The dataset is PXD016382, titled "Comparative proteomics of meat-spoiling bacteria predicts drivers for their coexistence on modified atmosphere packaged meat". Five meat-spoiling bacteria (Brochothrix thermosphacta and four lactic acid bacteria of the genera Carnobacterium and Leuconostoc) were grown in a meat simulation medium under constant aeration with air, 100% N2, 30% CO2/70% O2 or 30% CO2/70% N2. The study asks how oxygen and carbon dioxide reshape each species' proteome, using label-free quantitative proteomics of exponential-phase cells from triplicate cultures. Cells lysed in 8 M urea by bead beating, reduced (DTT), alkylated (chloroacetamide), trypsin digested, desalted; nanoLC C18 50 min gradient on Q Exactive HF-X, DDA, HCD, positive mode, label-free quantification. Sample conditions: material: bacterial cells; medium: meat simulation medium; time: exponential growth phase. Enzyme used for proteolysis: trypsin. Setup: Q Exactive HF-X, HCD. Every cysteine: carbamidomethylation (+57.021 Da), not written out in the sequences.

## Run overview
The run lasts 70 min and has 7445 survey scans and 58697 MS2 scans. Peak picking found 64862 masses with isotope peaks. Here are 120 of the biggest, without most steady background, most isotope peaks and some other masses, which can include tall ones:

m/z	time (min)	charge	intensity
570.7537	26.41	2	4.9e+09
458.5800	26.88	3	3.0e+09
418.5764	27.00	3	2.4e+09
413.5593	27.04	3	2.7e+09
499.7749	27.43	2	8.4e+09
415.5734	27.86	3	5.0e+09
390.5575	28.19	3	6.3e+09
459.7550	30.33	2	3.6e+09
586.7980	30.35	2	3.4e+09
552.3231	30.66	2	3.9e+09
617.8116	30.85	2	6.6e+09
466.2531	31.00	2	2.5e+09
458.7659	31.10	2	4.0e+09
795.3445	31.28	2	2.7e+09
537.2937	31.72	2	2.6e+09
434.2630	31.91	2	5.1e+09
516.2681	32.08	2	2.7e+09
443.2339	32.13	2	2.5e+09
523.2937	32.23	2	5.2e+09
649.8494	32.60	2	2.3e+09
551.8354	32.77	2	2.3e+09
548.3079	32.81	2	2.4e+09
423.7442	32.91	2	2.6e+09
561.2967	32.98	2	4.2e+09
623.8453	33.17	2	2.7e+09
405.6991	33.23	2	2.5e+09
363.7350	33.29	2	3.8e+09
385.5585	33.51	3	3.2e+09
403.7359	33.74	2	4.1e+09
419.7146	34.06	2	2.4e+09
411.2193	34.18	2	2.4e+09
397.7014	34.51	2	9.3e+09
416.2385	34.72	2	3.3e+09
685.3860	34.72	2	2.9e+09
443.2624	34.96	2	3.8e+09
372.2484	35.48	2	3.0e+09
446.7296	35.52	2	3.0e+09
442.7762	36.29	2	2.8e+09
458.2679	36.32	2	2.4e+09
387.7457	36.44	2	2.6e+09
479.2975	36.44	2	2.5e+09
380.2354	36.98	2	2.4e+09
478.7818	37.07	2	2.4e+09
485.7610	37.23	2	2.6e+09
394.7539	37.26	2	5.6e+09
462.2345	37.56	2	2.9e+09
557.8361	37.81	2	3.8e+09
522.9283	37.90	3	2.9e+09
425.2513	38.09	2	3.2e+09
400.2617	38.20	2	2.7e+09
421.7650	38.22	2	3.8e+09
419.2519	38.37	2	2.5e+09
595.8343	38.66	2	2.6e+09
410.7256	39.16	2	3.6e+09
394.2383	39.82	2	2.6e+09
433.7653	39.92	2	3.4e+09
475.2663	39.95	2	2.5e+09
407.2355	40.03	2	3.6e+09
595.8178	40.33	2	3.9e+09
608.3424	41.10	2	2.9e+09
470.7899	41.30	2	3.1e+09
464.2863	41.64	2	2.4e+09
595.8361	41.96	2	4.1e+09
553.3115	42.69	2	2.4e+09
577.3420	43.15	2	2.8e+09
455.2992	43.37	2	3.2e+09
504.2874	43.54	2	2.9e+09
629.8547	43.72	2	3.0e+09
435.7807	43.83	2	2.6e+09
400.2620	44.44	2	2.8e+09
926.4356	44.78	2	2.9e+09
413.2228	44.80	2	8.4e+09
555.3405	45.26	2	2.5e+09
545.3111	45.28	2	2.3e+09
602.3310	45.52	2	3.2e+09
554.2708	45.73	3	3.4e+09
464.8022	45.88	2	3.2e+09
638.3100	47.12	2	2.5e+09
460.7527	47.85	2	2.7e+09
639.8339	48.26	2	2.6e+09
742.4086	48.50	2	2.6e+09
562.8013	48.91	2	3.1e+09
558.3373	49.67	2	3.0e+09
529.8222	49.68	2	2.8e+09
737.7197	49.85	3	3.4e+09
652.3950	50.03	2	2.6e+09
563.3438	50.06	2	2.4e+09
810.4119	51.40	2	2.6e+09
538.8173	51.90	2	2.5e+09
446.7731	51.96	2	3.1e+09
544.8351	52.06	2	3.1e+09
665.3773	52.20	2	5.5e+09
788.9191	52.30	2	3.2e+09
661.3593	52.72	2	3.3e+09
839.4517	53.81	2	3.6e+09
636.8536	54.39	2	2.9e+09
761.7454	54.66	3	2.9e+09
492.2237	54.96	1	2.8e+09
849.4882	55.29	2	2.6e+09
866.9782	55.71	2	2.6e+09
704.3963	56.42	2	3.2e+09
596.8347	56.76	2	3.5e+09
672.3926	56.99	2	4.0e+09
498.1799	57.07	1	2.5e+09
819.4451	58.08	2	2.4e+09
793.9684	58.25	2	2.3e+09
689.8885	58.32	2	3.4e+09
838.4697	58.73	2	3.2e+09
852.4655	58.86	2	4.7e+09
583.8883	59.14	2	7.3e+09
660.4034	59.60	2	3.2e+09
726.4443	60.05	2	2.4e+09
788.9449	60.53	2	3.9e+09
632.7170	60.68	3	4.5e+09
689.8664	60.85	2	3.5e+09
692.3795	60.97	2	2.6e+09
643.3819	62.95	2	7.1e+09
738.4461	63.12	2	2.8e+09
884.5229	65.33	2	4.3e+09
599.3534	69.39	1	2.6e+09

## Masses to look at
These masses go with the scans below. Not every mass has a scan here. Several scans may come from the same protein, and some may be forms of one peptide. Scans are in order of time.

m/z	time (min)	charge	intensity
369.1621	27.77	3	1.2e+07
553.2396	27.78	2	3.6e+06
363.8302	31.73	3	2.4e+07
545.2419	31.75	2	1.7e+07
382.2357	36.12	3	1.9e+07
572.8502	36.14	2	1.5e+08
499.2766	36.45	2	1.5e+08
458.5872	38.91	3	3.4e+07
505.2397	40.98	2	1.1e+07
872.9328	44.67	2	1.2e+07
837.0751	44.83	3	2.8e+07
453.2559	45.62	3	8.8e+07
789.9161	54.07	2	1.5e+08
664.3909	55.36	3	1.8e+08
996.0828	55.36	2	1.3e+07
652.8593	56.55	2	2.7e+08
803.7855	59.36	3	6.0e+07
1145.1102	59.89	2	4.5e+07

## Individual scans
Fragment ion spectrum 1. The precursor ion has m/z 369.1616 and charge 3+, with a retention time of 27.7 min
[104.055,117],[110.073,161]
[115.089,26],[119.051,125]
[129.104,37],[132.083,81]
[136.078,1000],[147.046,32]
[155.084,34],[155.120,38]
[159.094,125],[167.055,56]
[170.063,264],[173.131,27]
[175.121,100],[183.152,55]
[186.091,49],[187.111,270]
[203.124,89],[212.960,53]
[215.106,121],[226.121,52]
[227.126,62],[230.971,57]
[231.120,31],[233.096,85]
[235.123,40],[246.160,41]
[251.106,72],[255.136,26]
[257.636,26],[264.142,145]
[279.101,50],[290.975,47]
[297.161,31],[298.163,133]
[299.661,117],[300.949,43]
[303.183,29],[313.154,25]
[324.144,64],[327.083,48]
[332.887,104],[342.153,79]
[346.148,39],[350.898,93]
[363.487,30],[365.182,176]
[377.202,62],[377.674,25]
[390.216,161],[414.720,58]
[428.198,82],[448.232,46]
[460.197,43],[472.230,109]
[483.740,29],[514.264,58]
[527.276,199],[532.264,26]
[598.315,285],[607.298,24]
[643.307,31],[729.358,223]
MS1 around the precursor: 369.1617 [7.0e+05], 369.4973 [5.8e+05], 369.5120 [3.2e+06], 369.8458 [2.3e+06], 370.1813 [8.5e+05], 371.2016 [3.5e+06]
Rank 1: WM[Oxidation]EEHMAR (fairly confident)
Protein: Putative pyruvate oxidase, thiamin-dependent, FAD-binding (BTBSAS_160025, A0A2X0Q197)
Annotated peaks:
175.121,y1
246.160,y2
377.202,y3
514.264,y4
257.636,y4²⁺
643.307,y5
215.106,y5³⁺
460.197,y7²⁺
313.154,y5-H2O²⁺
377.674,y6-H2O²⁺
428.198,y7-CH4SO²⁺
363.487,prec-NH3³⁺
104.055,Imm-M
110.073,Imm-H
159.094,Imm-W
Probably mixed in: YDVMAHSQR, charge 3, m/z 369.51; its peaks: b2 279.101, y2 303.183, y3 390.216, y4 527.276, y5 598.315, y6 729.358

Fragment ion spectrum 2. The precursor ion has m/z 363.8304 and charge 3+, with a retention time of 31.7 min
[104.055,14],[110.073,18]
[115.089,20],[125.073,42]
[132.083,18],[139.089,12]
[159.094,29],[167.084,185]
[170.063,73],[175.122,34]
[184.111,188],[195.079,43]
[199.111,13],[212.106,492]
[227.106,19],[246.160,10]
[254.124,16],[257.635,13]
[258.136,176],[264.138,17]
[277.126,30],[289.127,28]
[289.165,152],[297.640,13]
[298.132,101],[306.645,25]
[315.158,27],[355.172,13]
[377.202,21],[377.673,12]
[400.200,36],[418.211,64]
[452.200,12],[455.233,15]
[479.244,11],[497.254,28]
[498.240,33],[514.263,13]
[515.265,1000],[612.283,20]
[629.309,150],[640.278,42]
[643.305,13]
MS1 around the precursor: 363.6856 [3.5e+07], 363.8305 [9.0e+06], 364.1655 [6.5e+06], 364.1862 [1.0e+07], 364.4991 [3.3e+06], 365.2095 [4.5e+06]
Relative to scan 1, the neutral mass is about 15.99 Da lighter. The peaks in common include that scan's y1, y2, y3, y4, y4²⁺ and y5. Moved by the same mass, divided by the ion's charge: that scan's y7²⁺ to 452.200.
Rank 1: WMEEHMAR (fairly confident)
Protein: Putative pyruvate oxidase, thiamin-dependent, FAD-binding (BTBSAS_160025, A0A2X0Q197)
Annotated peaks:
175.122,y1
246.160,y2
377.202,y3
514.263,y4
257.635,y4²⁺
643.305,y5
452.200,y7²⁺
377.673,y6-H2O²⁺
104.055,Imm-M
110.073,Imm-H
159.094,Imm-W

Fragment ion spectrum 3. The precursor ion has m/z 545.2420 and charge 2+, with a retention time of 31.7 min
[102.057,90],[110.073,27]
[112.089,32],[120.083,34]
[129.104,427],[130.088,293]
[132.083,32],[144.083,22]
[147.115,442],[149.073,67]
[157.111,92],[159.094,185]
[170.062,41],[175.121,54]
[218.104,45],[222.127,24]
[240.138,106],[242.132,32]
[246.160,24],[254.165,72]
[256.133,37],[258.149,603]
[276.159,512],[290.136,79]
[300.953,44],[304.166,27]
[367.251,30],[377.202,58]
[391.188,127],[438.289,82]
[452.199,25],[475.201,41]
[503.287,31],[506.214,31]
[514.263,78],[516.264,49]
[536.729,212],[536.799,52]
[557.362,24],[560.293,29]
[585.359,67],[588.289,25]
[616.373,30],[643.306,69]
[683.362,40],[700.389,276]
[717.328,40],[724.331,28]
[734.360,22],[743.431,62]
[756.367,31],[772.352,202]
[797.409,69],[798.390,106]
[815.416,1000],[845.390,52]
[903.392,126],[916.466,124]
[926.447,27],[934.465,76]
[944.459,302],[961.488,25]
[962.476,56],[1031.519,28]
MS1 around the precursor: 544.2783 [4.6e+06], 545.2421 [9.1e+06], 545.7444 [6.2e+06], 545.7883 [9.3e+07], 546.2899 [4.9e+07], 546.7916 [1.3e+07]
The same neutral mass as scan 2, at another charge and at about the same time. The peaks in common include that scan's y1, y2, y3, y4, y5 and y7²⁺.
Rank 1: WMEEHMAR (confident)
Protein: Putative pyruvate oxidase, thiamin-dependent, FAD-binding (BTBSAS_160025, A0A2X0Q197)
Annotated peaks:
175.121,y1
246.160,y2
377.202,y3
514.263,y4
643.306,y5
772.352,y6
903.392,y7
452.199,y7²⁺
157.111,y1-H2O
290.136,a2
536.729,prec-NH3²⁺
102.057,Imm-E
110.073,Imm-H
112.089,Imm-R-NH3
159.094,Imm-W
Probably mixed in: RPLAFDDEK, charge 2, m/z 545.79; its peaks: y1 147.115, b2 254.165, y2 276.159, b3 367.251, y3 391.188, b4 438.289, y4 506.214, b5 585.359, b6 700.389, b7 815.416, y8 934.465, b8 944.459

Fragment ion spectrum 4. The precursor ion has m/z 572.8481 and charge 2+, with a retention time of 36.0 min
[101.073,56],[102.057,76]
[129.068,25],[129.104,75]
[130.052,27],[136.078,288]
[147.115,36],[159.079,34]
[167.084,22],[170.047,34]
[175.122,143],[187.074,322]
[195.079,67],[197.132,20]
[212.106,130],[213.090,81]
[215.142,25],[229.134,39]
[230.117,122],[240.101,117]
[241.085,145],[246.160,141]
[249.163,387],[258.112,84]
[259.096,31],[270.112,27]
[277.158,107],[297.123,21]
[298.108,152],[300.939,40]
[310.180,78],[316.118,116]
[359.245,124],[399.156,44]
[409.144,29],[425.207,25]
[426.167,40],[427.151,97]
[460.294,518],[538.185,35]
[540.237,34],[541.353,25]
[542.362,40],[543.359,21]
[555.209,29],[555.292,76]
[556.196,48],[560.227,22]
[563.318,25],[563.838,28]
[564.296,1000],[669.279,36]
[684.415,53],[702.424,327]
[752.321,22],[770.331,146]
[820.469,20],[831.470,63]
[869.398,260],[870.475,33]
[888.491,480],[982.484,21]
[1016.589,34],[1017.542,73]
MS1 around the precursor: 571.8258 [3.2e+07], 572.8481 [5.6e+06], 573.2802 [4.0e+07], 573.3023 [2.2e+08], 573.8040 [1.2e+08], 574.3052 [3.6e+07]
Rank 1: KPVMLIGTGTK (fairly confident)
Protein: Putative pyruvate oxidase, thiamin-dependent, FAD-binding (BTBSAS_160025, A0A2X0Q197)
Annotated peaks:
147.115,y1
820.469,y8
1016.589,y10
563.838,prec-H2O²⁺

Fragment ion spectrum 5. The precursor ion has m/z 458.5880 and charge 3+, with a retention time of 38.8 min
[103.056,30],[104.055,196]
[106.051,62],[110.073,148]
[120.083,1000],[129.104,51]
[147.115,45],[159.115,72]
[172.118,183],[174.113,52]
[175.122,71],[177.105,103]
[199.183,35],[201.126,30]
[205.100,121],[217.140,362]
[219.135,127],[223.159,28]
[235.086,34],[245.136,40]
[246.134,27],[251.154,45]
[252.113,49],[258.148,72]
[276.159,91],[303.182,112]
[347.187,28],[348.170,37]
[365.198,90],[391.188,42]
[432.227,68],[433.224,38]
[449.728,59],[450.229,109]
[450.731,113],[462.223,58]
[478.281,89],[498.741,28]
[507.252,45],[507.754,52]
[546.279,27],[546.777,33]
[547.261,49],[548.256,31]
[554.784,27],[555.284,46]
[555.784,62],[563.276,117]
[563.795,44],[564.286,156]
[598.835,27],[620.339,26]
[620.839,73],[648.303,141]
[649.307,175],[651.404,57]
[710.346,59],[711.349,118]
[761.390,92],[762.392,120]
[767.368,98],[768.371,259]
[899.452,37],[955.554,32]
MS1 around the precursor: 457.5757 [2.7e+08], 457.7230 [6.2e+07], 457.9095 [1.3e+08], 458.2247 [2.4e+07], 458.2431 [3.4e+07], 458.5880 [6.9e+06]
Rank 1: IASM[Oxidation]PPLKDVMR (tentative)
Protein: Putative pyruvate oxidase, thiamin-dependent, FAD-binding (BTBSAS_160025, A0A2X0Q197), if the peptide is right
Annotated peaks:
175.122,y1
955.554,y8
478.281,y8²⁺
252.113,y4-NH3²⁺
104.055,Imm-M

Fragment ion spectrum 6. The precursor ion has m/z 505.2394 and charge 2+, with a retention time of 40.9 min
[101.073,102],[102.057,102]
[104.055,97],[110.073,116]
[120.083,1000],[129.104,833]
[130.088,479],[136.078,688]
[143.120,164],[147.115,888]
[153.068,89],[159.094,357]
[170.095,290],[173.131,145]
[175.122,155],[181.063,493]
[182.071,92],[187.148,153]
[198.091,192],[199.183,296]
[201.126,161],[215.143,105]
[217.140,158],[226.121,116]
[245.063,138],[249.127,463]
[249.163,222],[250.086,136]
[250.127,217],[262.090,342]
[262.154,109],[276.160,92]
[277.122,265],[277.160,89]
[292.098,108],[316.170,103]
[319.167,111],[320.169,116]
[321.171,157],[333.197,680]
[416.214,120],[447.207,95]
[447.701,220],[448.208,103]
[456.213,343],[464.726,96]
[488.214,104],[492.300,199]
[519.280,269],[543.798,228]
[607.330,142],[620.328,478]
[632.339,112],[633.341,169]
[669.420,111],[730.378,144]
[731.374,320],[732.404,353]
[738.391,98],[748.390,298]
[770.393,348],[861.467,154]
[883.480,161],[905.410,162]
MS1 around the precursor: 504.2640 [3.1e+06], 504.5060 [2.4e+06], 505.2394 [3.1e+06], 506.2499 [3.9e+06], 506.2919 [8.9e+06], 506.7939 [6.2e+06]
Rank 1: NM[Oxidation]QTWWK (confident)
Protein: Putative pyruvate oxidase, thiamin-dependent, FAD-binding (BTBSAS_160025, A0A2X0Q197)
Annotated peaks:
147.115,y1
333.197,y2
519.280,y3
620.328,y4
748.390,y5
262.090,b2
129.104,y1-H2O
130.088,y1-NH3
316.170,y2-NH3
730.378,y5-H2O
198.091,b2-CH4SO
245.063,b2-NH3
101.073,Imm-Q
104.055,Imm-M
159.094,Imm-W

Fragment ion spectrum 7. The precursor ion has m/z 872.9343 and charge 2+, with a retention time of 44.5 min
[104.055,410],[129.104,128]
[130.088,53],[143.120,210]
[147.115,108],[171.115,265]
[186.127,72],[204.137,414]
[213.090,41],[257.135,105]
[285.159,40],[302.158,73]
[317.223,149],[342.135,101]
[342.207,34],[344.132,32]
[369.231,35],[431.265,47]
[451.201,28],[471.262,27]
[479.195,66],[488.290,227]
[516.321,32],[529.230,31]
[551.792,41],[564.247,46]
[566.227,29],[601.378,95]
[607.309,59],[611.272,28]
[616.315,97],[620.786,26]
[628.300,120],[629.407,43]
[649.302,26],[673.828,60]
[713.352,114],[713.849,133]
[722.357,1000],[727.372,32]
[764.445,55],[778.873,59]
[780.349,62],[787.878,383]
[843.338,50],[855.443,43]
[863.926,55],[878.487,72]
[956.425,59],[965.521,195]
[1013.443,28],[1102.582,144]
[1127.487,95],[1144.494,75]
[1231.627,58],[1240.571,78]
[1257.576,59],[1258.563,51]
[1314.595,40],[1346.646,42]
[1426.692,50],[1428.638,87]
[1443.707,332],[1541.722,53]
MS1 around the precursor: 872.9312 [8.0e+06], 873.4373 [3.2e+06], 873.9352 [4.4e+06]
Rank 1: GIMPDEHSNYLGNIGK (confident)
Protein: Putative pyruvate oxidase, thiamin-dependent, FAD-binding (BTBSAS_160025, A0A2X0Q197)
Annotated peaks:
147.115,y1
204.137,y2
317.223,y3
431.265,y4
488.290,y5
601.378,y6
764.445,y7
878.487,y8
965.521,y9
1102.582,y10
551.792,y10²⁺
1231.627,y11
616.315,y11²⁺
1346.646,y12
673.828,y12²⁺
1443.707,y13
722.357,y13²⁺
787.878,y14²⁺
171.115,b2
302.158,b3
780.349,b7
1144.494,b10
1257.576,b11
1314.595,b12
1428.638,b13
1541.722,b14
129.104,y1-H2O
130.088,y1-NH3
186.127,y2-H2O
471.262,y5-NH3
607.309,y11-H2O²⁺
1426.692,y13-NH3
713.352,y13-H2O²⁺
713.849,y13-NH3²⁺
778.873,y14-H2O²⁺
143.120,a2
863.926,prec-H2O²⁺
213.090,internal PD
285.159,internal LGN
342.135,internal PDE
344.132,internal MPD
479.195,internal PDEH
566.227,internal PDEHS
104.055,Imm-M

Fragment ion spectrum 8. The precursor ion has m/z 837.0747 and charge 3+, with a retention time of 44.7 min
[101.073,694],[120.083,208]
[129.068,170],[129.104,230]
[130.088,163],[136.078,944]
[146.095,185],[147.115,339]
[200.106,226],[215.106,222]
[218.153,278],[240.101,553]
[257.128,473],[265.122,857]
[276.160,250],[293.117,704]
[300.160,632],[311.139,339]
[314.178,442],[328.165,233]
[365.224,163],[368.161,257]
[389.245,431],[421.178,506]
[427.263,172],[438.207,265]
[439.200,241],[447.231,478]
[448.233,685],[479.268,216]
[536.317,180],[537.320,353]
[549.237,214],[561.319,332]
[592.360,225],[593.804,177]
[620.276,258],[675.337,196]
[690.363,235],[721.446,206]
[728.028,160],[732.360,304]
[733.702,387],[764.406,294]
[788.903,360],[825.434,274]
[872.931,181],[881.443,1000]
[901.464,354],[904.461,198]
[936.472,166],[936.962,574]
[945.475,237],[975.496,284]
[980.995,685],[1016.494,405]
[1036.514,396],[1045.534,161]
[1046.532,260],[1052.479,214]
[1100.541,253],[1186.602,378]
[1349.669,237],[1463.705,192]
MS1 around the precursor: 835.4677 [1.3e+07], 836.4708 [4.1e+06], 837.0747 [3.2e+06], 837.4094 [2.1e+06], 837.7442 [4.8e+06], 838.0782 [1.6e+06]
Rank 1: YEQQAQGQLNYGIDHGDINFAK (confident)
Protein: Putative pyruvate oxidase, thiamin-dependent, FAD-binding (BTBSAS_160025, A0A2X0Q197)
Annotated peaks:
147.115,y1
218.153,y2
365.224,y3
479.268,y4
592.360,y5
764.406,y7
901.464,y8
1016.494,y9
1186.602,y11
593.804,y11²⁺
1349.669,y12
675.337,y12²⁺
1463.705,y13
732.360,y13²⁺
788.903,y14²⁺
881.443,y16²⁺
945.475,y17²⁺
980.995,y18²⁺
293.117,b2
421.178,b3
549.237,b4
620.276,b5
129.104,y1-H2O
130.088,y1-NH3
872.931,y16-NH3²⁺
936.472,y17-H2O²⁺
936.962,y17-NH3²⁺
1036.514,y19-NH3²⁺
1100.541,y20-NH3²⁺
265.122,a2
200.106,internal QA
257.128,internal QQ
328.165,internal QQA
101.073,Imm-Q
120.083,Imm-F
136.078,Imm-Y

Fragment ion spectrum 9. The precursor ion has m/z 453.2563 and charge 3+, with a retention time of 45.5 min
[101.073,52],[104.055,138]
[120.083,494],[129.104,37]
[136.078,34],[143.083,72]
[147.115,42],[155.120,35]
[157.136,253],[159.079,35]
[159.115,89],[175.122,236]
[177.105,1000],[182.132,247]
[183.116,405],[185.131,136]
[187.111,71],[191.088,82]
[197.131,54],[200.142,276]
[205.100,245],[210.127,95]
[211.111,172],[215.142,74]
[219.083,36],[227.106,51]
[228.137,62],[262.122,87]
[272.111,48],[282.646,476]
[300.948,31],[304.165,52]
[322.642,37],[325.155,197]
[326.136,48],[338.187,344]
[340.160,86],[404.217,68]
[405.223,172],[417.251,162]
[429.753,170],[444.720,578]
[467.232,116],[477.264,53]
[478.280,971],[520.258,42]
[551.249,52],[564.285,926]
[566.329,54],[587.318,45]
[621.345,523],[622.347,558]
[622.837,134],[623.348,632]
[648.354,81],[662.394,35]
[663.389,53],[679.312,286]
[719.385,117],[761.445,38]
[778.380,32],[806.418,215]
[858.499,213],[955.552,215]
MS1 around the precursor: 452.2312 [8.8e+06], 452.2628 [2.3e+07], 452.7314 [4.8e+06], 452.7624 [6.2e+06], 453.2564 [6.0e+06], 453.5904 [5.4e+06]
Rank 1: IASMPPLKDVMR (confident)
Protein: Putative pyruvate oxidase, thiamin-dependent, FAD-binding (BTBSAS_160025, A0A2X0Q197)
Annotated peaks:
175.122,y1
520.258,y4
648.354,y5
761.445,y6
858.499,y7
429.753,y7²⁺
955.552,y8
478.280,y8²⁺
587.318,y10²⁺
622.837,y11²⁺
185.131,b2
477.264,b9²⁺
157.136,a2
104.055,Imm-M

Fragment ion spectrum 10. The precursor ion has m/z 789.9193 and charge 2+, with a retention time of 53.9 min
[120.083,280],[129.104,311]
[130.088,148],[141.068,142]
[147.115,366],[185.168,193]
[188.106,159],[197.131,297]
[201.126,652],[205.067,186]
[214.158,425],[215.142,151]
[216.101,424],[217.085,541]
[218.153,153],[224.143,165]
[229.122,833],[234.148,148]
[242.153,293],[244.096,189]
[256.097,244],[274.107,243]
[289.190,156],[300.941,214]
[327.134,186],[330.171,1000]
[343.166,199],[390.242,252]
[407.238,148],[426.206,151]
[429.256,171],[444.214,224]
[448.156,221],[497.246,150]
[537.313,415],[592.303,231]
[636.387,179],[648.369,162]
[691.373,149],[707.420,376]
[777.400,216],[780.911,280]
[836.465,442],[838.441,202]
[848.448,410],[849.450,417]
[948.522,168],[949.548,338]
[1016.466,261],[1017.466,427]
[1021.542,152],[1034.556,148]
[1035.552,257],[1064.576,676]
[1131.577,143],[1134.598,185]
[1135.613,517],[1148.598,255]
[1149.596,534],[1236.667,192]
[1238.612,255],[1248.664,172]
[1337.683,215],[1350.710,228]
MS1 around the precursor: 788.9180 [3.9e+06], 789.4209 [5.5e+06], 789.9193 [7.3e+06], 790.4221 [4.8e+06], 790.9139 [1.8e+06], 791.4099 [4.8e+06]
Rank 1: VENTADLEAVFTAAK (confident)
Protein: Putative pyruvate oxidase, thiamin-dependent, FAD-binding (BTBSAS_160025, A0A2X0Q197)
Annotated peaks:
147.115,y1
218.153,y2
289.190,y3
390.242,y4
537.313,y5
636.387,y6
707.420,y7
836.465,y8
949.548,y9
1064.576,y10
1135.613,y11
1236.667,y12
1350.710,y13
229.122,b2
343.166,b3
444.214,b4
129.104,y1-H2O
130.088,y1-NH3
426.206,b4-H2O
497.246,b5-H2O
201.126,a2
780.911,prec-H2O²⁺
120.083,Imm-F
Probably mixed in: TDLVNSVAEATELSK, charge 2, m/z 788.92; its peaks: b2 217.085, y2 234.148, b3 330.171, y6 648.369, y8 848.448, y10 1034.556, y11 1148.598

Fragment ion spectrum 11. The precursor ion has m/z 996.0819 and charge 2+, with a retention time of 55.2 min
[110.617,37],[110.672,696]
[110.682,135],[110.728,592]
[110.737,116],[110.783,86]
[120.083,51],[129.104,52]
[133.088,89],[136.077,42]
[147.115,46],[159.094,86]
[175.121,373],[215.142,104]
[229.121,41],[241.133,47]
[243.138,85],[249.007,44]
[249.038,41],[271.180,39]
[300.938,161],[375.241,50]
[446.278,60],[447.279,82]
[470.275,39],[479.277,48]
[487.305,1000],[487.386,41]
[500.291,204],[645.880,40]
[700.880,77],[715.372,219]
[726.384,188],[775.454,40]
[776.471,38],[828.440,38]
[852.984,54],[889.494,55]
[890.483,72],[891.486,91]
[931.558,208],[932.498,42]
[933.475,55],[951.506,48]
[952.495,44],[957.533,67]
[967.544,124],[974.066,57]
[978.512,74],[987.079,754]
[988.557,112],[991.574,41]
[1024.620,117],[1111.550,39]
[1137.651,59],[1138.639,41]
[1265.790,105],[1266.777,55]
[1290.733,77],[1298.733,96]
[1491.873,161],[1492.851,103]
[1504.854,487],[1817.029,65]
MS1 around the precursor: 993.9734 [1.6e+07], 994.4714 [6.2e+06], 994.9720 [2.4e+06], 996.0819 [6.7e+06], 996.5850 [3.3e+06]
Rank 1: EITRPEQLPLIVDQAIR (confident)
Protein: Putative pyruvate oxidase, thiamin-dependent, FAD-binding (BTBSAS_160025, A0A2X0Q197)
Annotated peaks:
175.121,y1
487.305,y4
1024.620,y9
1265.790,y11
1491.873,y13
931.558,y16²⁺
243.138,b2
500.291,b4
726.384,b6
967.544,b8
1290.733,b11
645.880,b11²⁺
1504.854,b13
1817.029,b16
271.180,y2-NH3
470.275,y4-NH3
215.142,a2
987.079,prec-H2O²⁺

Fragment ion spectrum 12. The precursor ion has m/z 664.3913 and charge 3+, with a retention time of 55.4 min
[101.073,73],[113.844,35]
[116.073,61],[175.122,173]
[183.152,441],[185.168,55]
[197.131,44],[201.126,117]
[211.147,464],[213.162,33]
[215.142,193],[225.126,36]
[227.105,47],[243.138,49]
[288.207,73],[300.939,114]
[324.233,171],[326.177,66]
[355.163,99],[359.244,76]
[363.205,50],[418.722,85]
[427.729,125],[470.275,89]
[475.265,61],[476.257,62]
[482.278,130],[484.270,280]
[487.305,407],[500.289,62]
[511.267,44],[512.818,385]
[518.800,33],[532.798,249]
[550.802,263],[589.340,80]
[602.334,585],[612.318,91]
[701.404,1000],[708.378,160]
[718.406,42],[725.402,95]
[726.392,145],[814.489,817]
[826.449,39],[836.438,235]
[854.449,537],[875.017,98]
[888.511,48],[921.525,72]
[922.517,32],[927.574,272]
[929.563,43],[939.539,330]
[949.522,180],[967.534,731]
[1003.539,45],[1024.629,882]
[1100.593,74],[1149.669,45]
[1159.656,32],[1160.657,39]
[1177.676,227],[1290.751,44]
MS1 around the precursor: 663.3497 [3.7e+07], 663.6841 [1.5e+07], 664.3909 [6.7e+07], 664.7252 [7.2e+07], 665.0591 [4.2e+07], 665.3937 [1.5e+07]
Same neutral mass as scan 11, in a different charge state and at about the same time. Recurring here: scan 11's b2, b4, b6, b8, b11, y1, y4 and y9.
Rank 1: EITRPEQLPLIVDQAIR (confident)
Protein: Putative pyruvate oxidase, thiamin-dependent, FAD-binding (BTBSAS_160025, A0A2X0Q197)
Annotated peaks:
175.122,y1
288.207,y2
359.244,y3
487.305,y4
602.334,y5
701.404,y6
814.489,y7
927.574,y8
1024.629,y9
512.818,y9²⁺
875.017,y15²⁺
243.138,b2
500.289,b4
726.392,b6
854.449,b7
427.729,b7²⁺
967.534,b8
484.270,b8²⁺
532.798,b9²⁺
1177.676,b10
589.340,b10²⁺
1290.751,b11
470.275,y4-NH3
225.126,b2-H2O
326.177,b3-H2O
482.278,b4-H2O
708.378,b6-H2O
836.438,b7-H2O
418.722,b7-H2O²⁺
949.522,b8-H2O
475.265,b8-H2O²⁺
1159.656,b10-H2O
1160.657,b10-NH3
215.142,a2
826.449,a7
939.539,a8
183.152,internal LP-CO
185.168,internal IV-CO
211.147,internal LP
213.162,internal IV
227.105,internal PE
324.233,internal LPL
511.267,internal RPEQ
101.073,Imm-Q

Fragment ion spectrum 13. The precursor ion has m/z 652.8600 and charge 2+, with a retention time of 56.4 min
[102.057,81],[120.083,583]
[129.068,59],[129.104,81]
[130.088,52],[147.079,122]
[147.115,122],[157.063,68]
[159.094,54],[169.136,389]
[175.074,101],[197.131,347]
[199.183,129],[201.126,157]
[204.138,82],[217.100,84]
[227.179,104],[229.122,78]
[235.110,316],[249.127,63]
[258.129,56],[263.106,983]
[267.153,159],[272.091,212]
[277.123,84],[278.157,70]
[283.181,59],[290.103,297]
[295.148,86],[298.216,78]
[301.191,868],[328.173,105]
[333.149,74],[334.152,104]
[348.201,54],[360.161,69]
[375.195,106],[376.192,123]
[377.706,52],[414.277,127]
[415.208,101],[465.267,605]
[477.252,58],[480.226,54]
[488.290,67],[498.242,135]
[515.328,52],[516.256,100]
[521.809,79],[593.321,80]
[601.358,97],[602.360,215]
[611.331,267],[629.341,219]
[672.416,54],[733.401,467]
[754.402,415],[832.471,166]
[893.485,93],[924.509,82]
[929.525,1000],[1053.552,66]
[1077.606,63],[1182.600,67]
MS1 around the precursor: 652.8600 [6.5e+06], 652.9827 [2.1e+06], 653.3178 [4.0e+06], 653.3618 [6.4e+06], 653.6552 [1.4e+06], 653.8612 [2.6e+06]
Rank 1: FDIPVMSTLPGK (confident)
Protein: Putative pyruvate oxidase, thiamin-dependent, FAD-binding (BTBSAS_160025, A0A2X0Q197)
Annotated peaks:
147.115,y1
204.138,y2
301.191,y3
414.277,y4
515.328,y5
602.360,y6
733.401,y7
832.471,y8
929.525,y9
465.267,y9²⁺
521.809,y10²⁺
263.106,b2
376.192,b3
129.104,y1-H2O
130.088,y1-NH3
283.181,y3-H2O
235.110,a2
348.201,a3
169.136,internal PV-CO
197.131,internal PV
201.126,internal DI-CO
229.122,internal DI
328.173,internal PVM
415.208,internal PVMS
516.256,internal PVMST
629.341,internal PVMSTL
120.083,Imm-F

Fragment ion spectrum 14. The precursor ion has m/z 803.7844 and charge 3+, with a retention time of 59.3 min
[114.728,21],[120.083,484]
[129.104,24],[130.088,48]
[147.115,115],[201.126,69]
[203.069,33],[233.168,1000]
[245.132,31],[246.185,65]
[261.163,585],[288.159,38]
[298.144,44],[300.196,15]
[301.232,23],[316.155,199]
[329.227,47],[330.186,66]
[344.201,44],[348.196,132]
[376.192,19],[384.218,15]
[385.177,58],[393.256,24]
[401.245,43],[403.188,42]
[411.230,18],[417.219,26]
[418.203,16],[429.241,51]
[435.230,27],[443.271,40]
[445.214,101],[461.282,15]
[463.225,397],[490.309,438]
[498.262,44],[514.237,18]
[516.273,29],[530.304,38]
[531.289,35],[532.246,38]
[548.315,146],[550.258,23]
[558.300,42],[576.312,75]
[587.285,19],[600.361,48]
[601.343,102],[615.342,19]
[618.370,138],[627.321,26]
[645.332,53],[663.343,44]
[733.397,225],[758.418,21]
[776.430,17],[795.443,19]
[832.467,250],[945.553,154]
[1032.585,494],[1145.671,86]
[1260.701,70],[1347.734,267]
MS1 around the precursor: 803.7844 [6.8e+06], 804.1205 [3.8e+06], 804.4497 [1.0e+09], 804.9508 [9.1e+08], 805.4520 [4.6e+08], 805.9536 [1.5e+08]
Rank 1: unknown

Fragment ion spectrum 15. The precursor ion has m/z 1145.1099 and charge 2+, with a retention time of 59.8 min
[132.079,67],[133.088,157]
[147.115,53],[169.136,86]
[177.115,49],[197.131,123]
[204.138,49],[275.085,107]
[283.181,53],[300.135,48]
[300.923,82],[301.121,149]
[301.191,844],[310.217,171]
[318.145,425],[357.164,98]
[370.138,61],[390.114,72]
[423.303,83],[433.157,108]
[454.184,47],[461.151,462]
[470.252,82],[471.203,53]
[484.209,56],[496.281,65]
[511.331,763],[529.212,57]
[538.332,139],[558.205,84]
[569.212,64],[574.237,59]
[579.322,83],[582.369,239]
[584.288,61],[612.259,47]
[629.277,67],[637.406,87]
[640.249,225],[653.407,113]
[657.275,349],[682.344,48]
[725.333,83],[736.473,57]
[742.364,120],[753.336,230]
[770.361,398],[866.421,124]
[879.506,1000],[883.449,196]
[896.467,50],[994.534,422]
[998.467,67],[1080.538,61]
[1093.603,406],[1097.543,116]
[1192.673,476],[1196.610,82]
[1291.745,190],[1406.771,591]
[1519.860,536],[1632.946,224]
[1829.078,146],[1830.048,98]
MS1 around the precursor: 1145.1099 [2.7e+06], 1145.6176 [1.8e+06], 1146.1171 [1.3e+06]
Rank 1: ADNCPVIIDVVVDPEAAPLPGK (confident)
Protein: Putative pyruvate oxidase, thiamin-dependent, FAD-binding (BTBSAS_160025, A0A2X0Q197)
Annotated peaks:
147.115,y1
204.138,y2
301.191,y3
511.331,y5
582.369,y6
653.407,y7
879.506,y9
994.534,y10
1093.603,y11
1192.673,y12
1291.745,y13
1406.771,y14
1519.860,y15
1632.946,y16
1829.078,y18
301.121,b3
461.151,b4
558.205,b5
657.275,b6
770.361,b7
883.449,b8
998.467,b9
1097.543,b10
1196.610,b11
283.181,y3-H2O
640.249,b6-NH3
753.336,b7-NH3
866.421,b8-NH3
433.157,a4
629.277,a6
742.364,a7
169.136,internal PV-CO
197.131,internal PV
275.085,internal NC
310.217,internal PVI
357.164,internal CPV
390.114,internal DNC
423.303,internal PVII
470.252,internal CPVI
538.332,internal PVIID
579.322,internal PEAAPL

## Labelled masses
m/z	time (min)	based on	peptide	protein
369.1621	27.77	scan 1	WM[Oxidation]EEHMAR	Putative pyruvate oxidase, thiamin-dependent, FAD-binding (A0A2X0Q197)
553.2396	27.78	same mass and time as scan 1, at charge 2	WM[Oxidation]EEHMAR	Putative pyruvate oxidase, thiamin-dependent, FAD-binding (A0A2X0Q197)
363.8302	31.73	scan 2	WMEEHMAR	Putative pyruvate oxidase, thiamin-dependent, FAD-binding (A0A2X0Q197)
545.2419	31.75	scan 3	WMEEHMAR	Putative pyruvate oxidase, thiamin-dependent, FAD-binding (A0A2X0Q197)
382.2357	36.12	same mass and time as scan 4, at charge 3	KPVMLIGTGTK	Putative pyruvate oxidase, thiamin-dependent, FAD-binding (A0A2X0Q197)
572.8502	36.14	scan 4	KPVMLIGTGTK	Putative pyruvate oxidase, thiamin-dependent, FAD-binding (A0A2X0Q197)
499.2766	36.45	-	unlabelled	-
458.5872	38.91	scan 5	IASM[Oxidation]PPLKDVMR (uncertain)	Putative pyruvate oxidase, thiamin-dependent, FAD-binding (A0A2X0Q197), if the peptide is right
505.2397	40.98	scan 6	NM[Oxidation]QTWWK	Putative pyruvate oxidase, thiamin-dependent, FAD-binding (A0A2X0Q197)
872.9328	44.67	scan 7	GIMPDEHSNYLGNIGK	Putative pyruvate oxidase, thiamin-dependent, FAD-binding (A0A2X0Q197)
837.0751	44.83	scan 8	YEQQAQGQLNYGIDHGDINFAK	Putative pyruvate oxidase, thiamin-dependent, FAD-binding (A0A2X0Q197)
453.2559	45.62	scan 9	IASMPPLKDVMR	Putative pyruvate oxidase, thiamin-dependent, FAD-binding (A0A2X0Q197)
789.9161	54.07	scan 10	VENTADLEAVFTAAK	Putative pyruvate oxidase, thiamin-dependent, FAD-binding (A0A2X0Q197)
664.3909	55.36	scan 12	EITRPEQLPLIVDQAIR	Putative pyruvate oxidase, thiamin-dependent, FAD-binding (A0A2X0Q197)
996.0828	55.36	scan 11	EITRPEQLPLIVDQAIR	Putative pyruvate oxidase, thiamin-dependent, FAD-binding (A0A2X0Q197)
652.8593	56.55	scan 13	FDIPVMSTLPGK	Putative pyruvate oxidase, thiamin-dependent, FAD-binding (A0A2X0Q197)
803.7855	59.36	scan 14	unlabelled	-
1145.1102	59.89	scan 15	ADNCPVIIDVVVDPEAAPLPGK	Putative pyruvate oxidase, thiamin-dependent, FAD-binding (A0A2X0Q197)

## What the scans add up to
- Scans 1, 2, 3, 4, 6, 7, 8, 9, 10, 11, 12, 13 and 15: 10 peptides of Putative pyruvate oxidase, thiamin-dependent, FAD-binding (BTBSAS_160025, A0A2X0Q197). These scans cover residues 132-148, 205-215, 228-255, 340-354, 470-491, 503-539 and 562-573 of its 576 residues. Scan 5 may belong here too.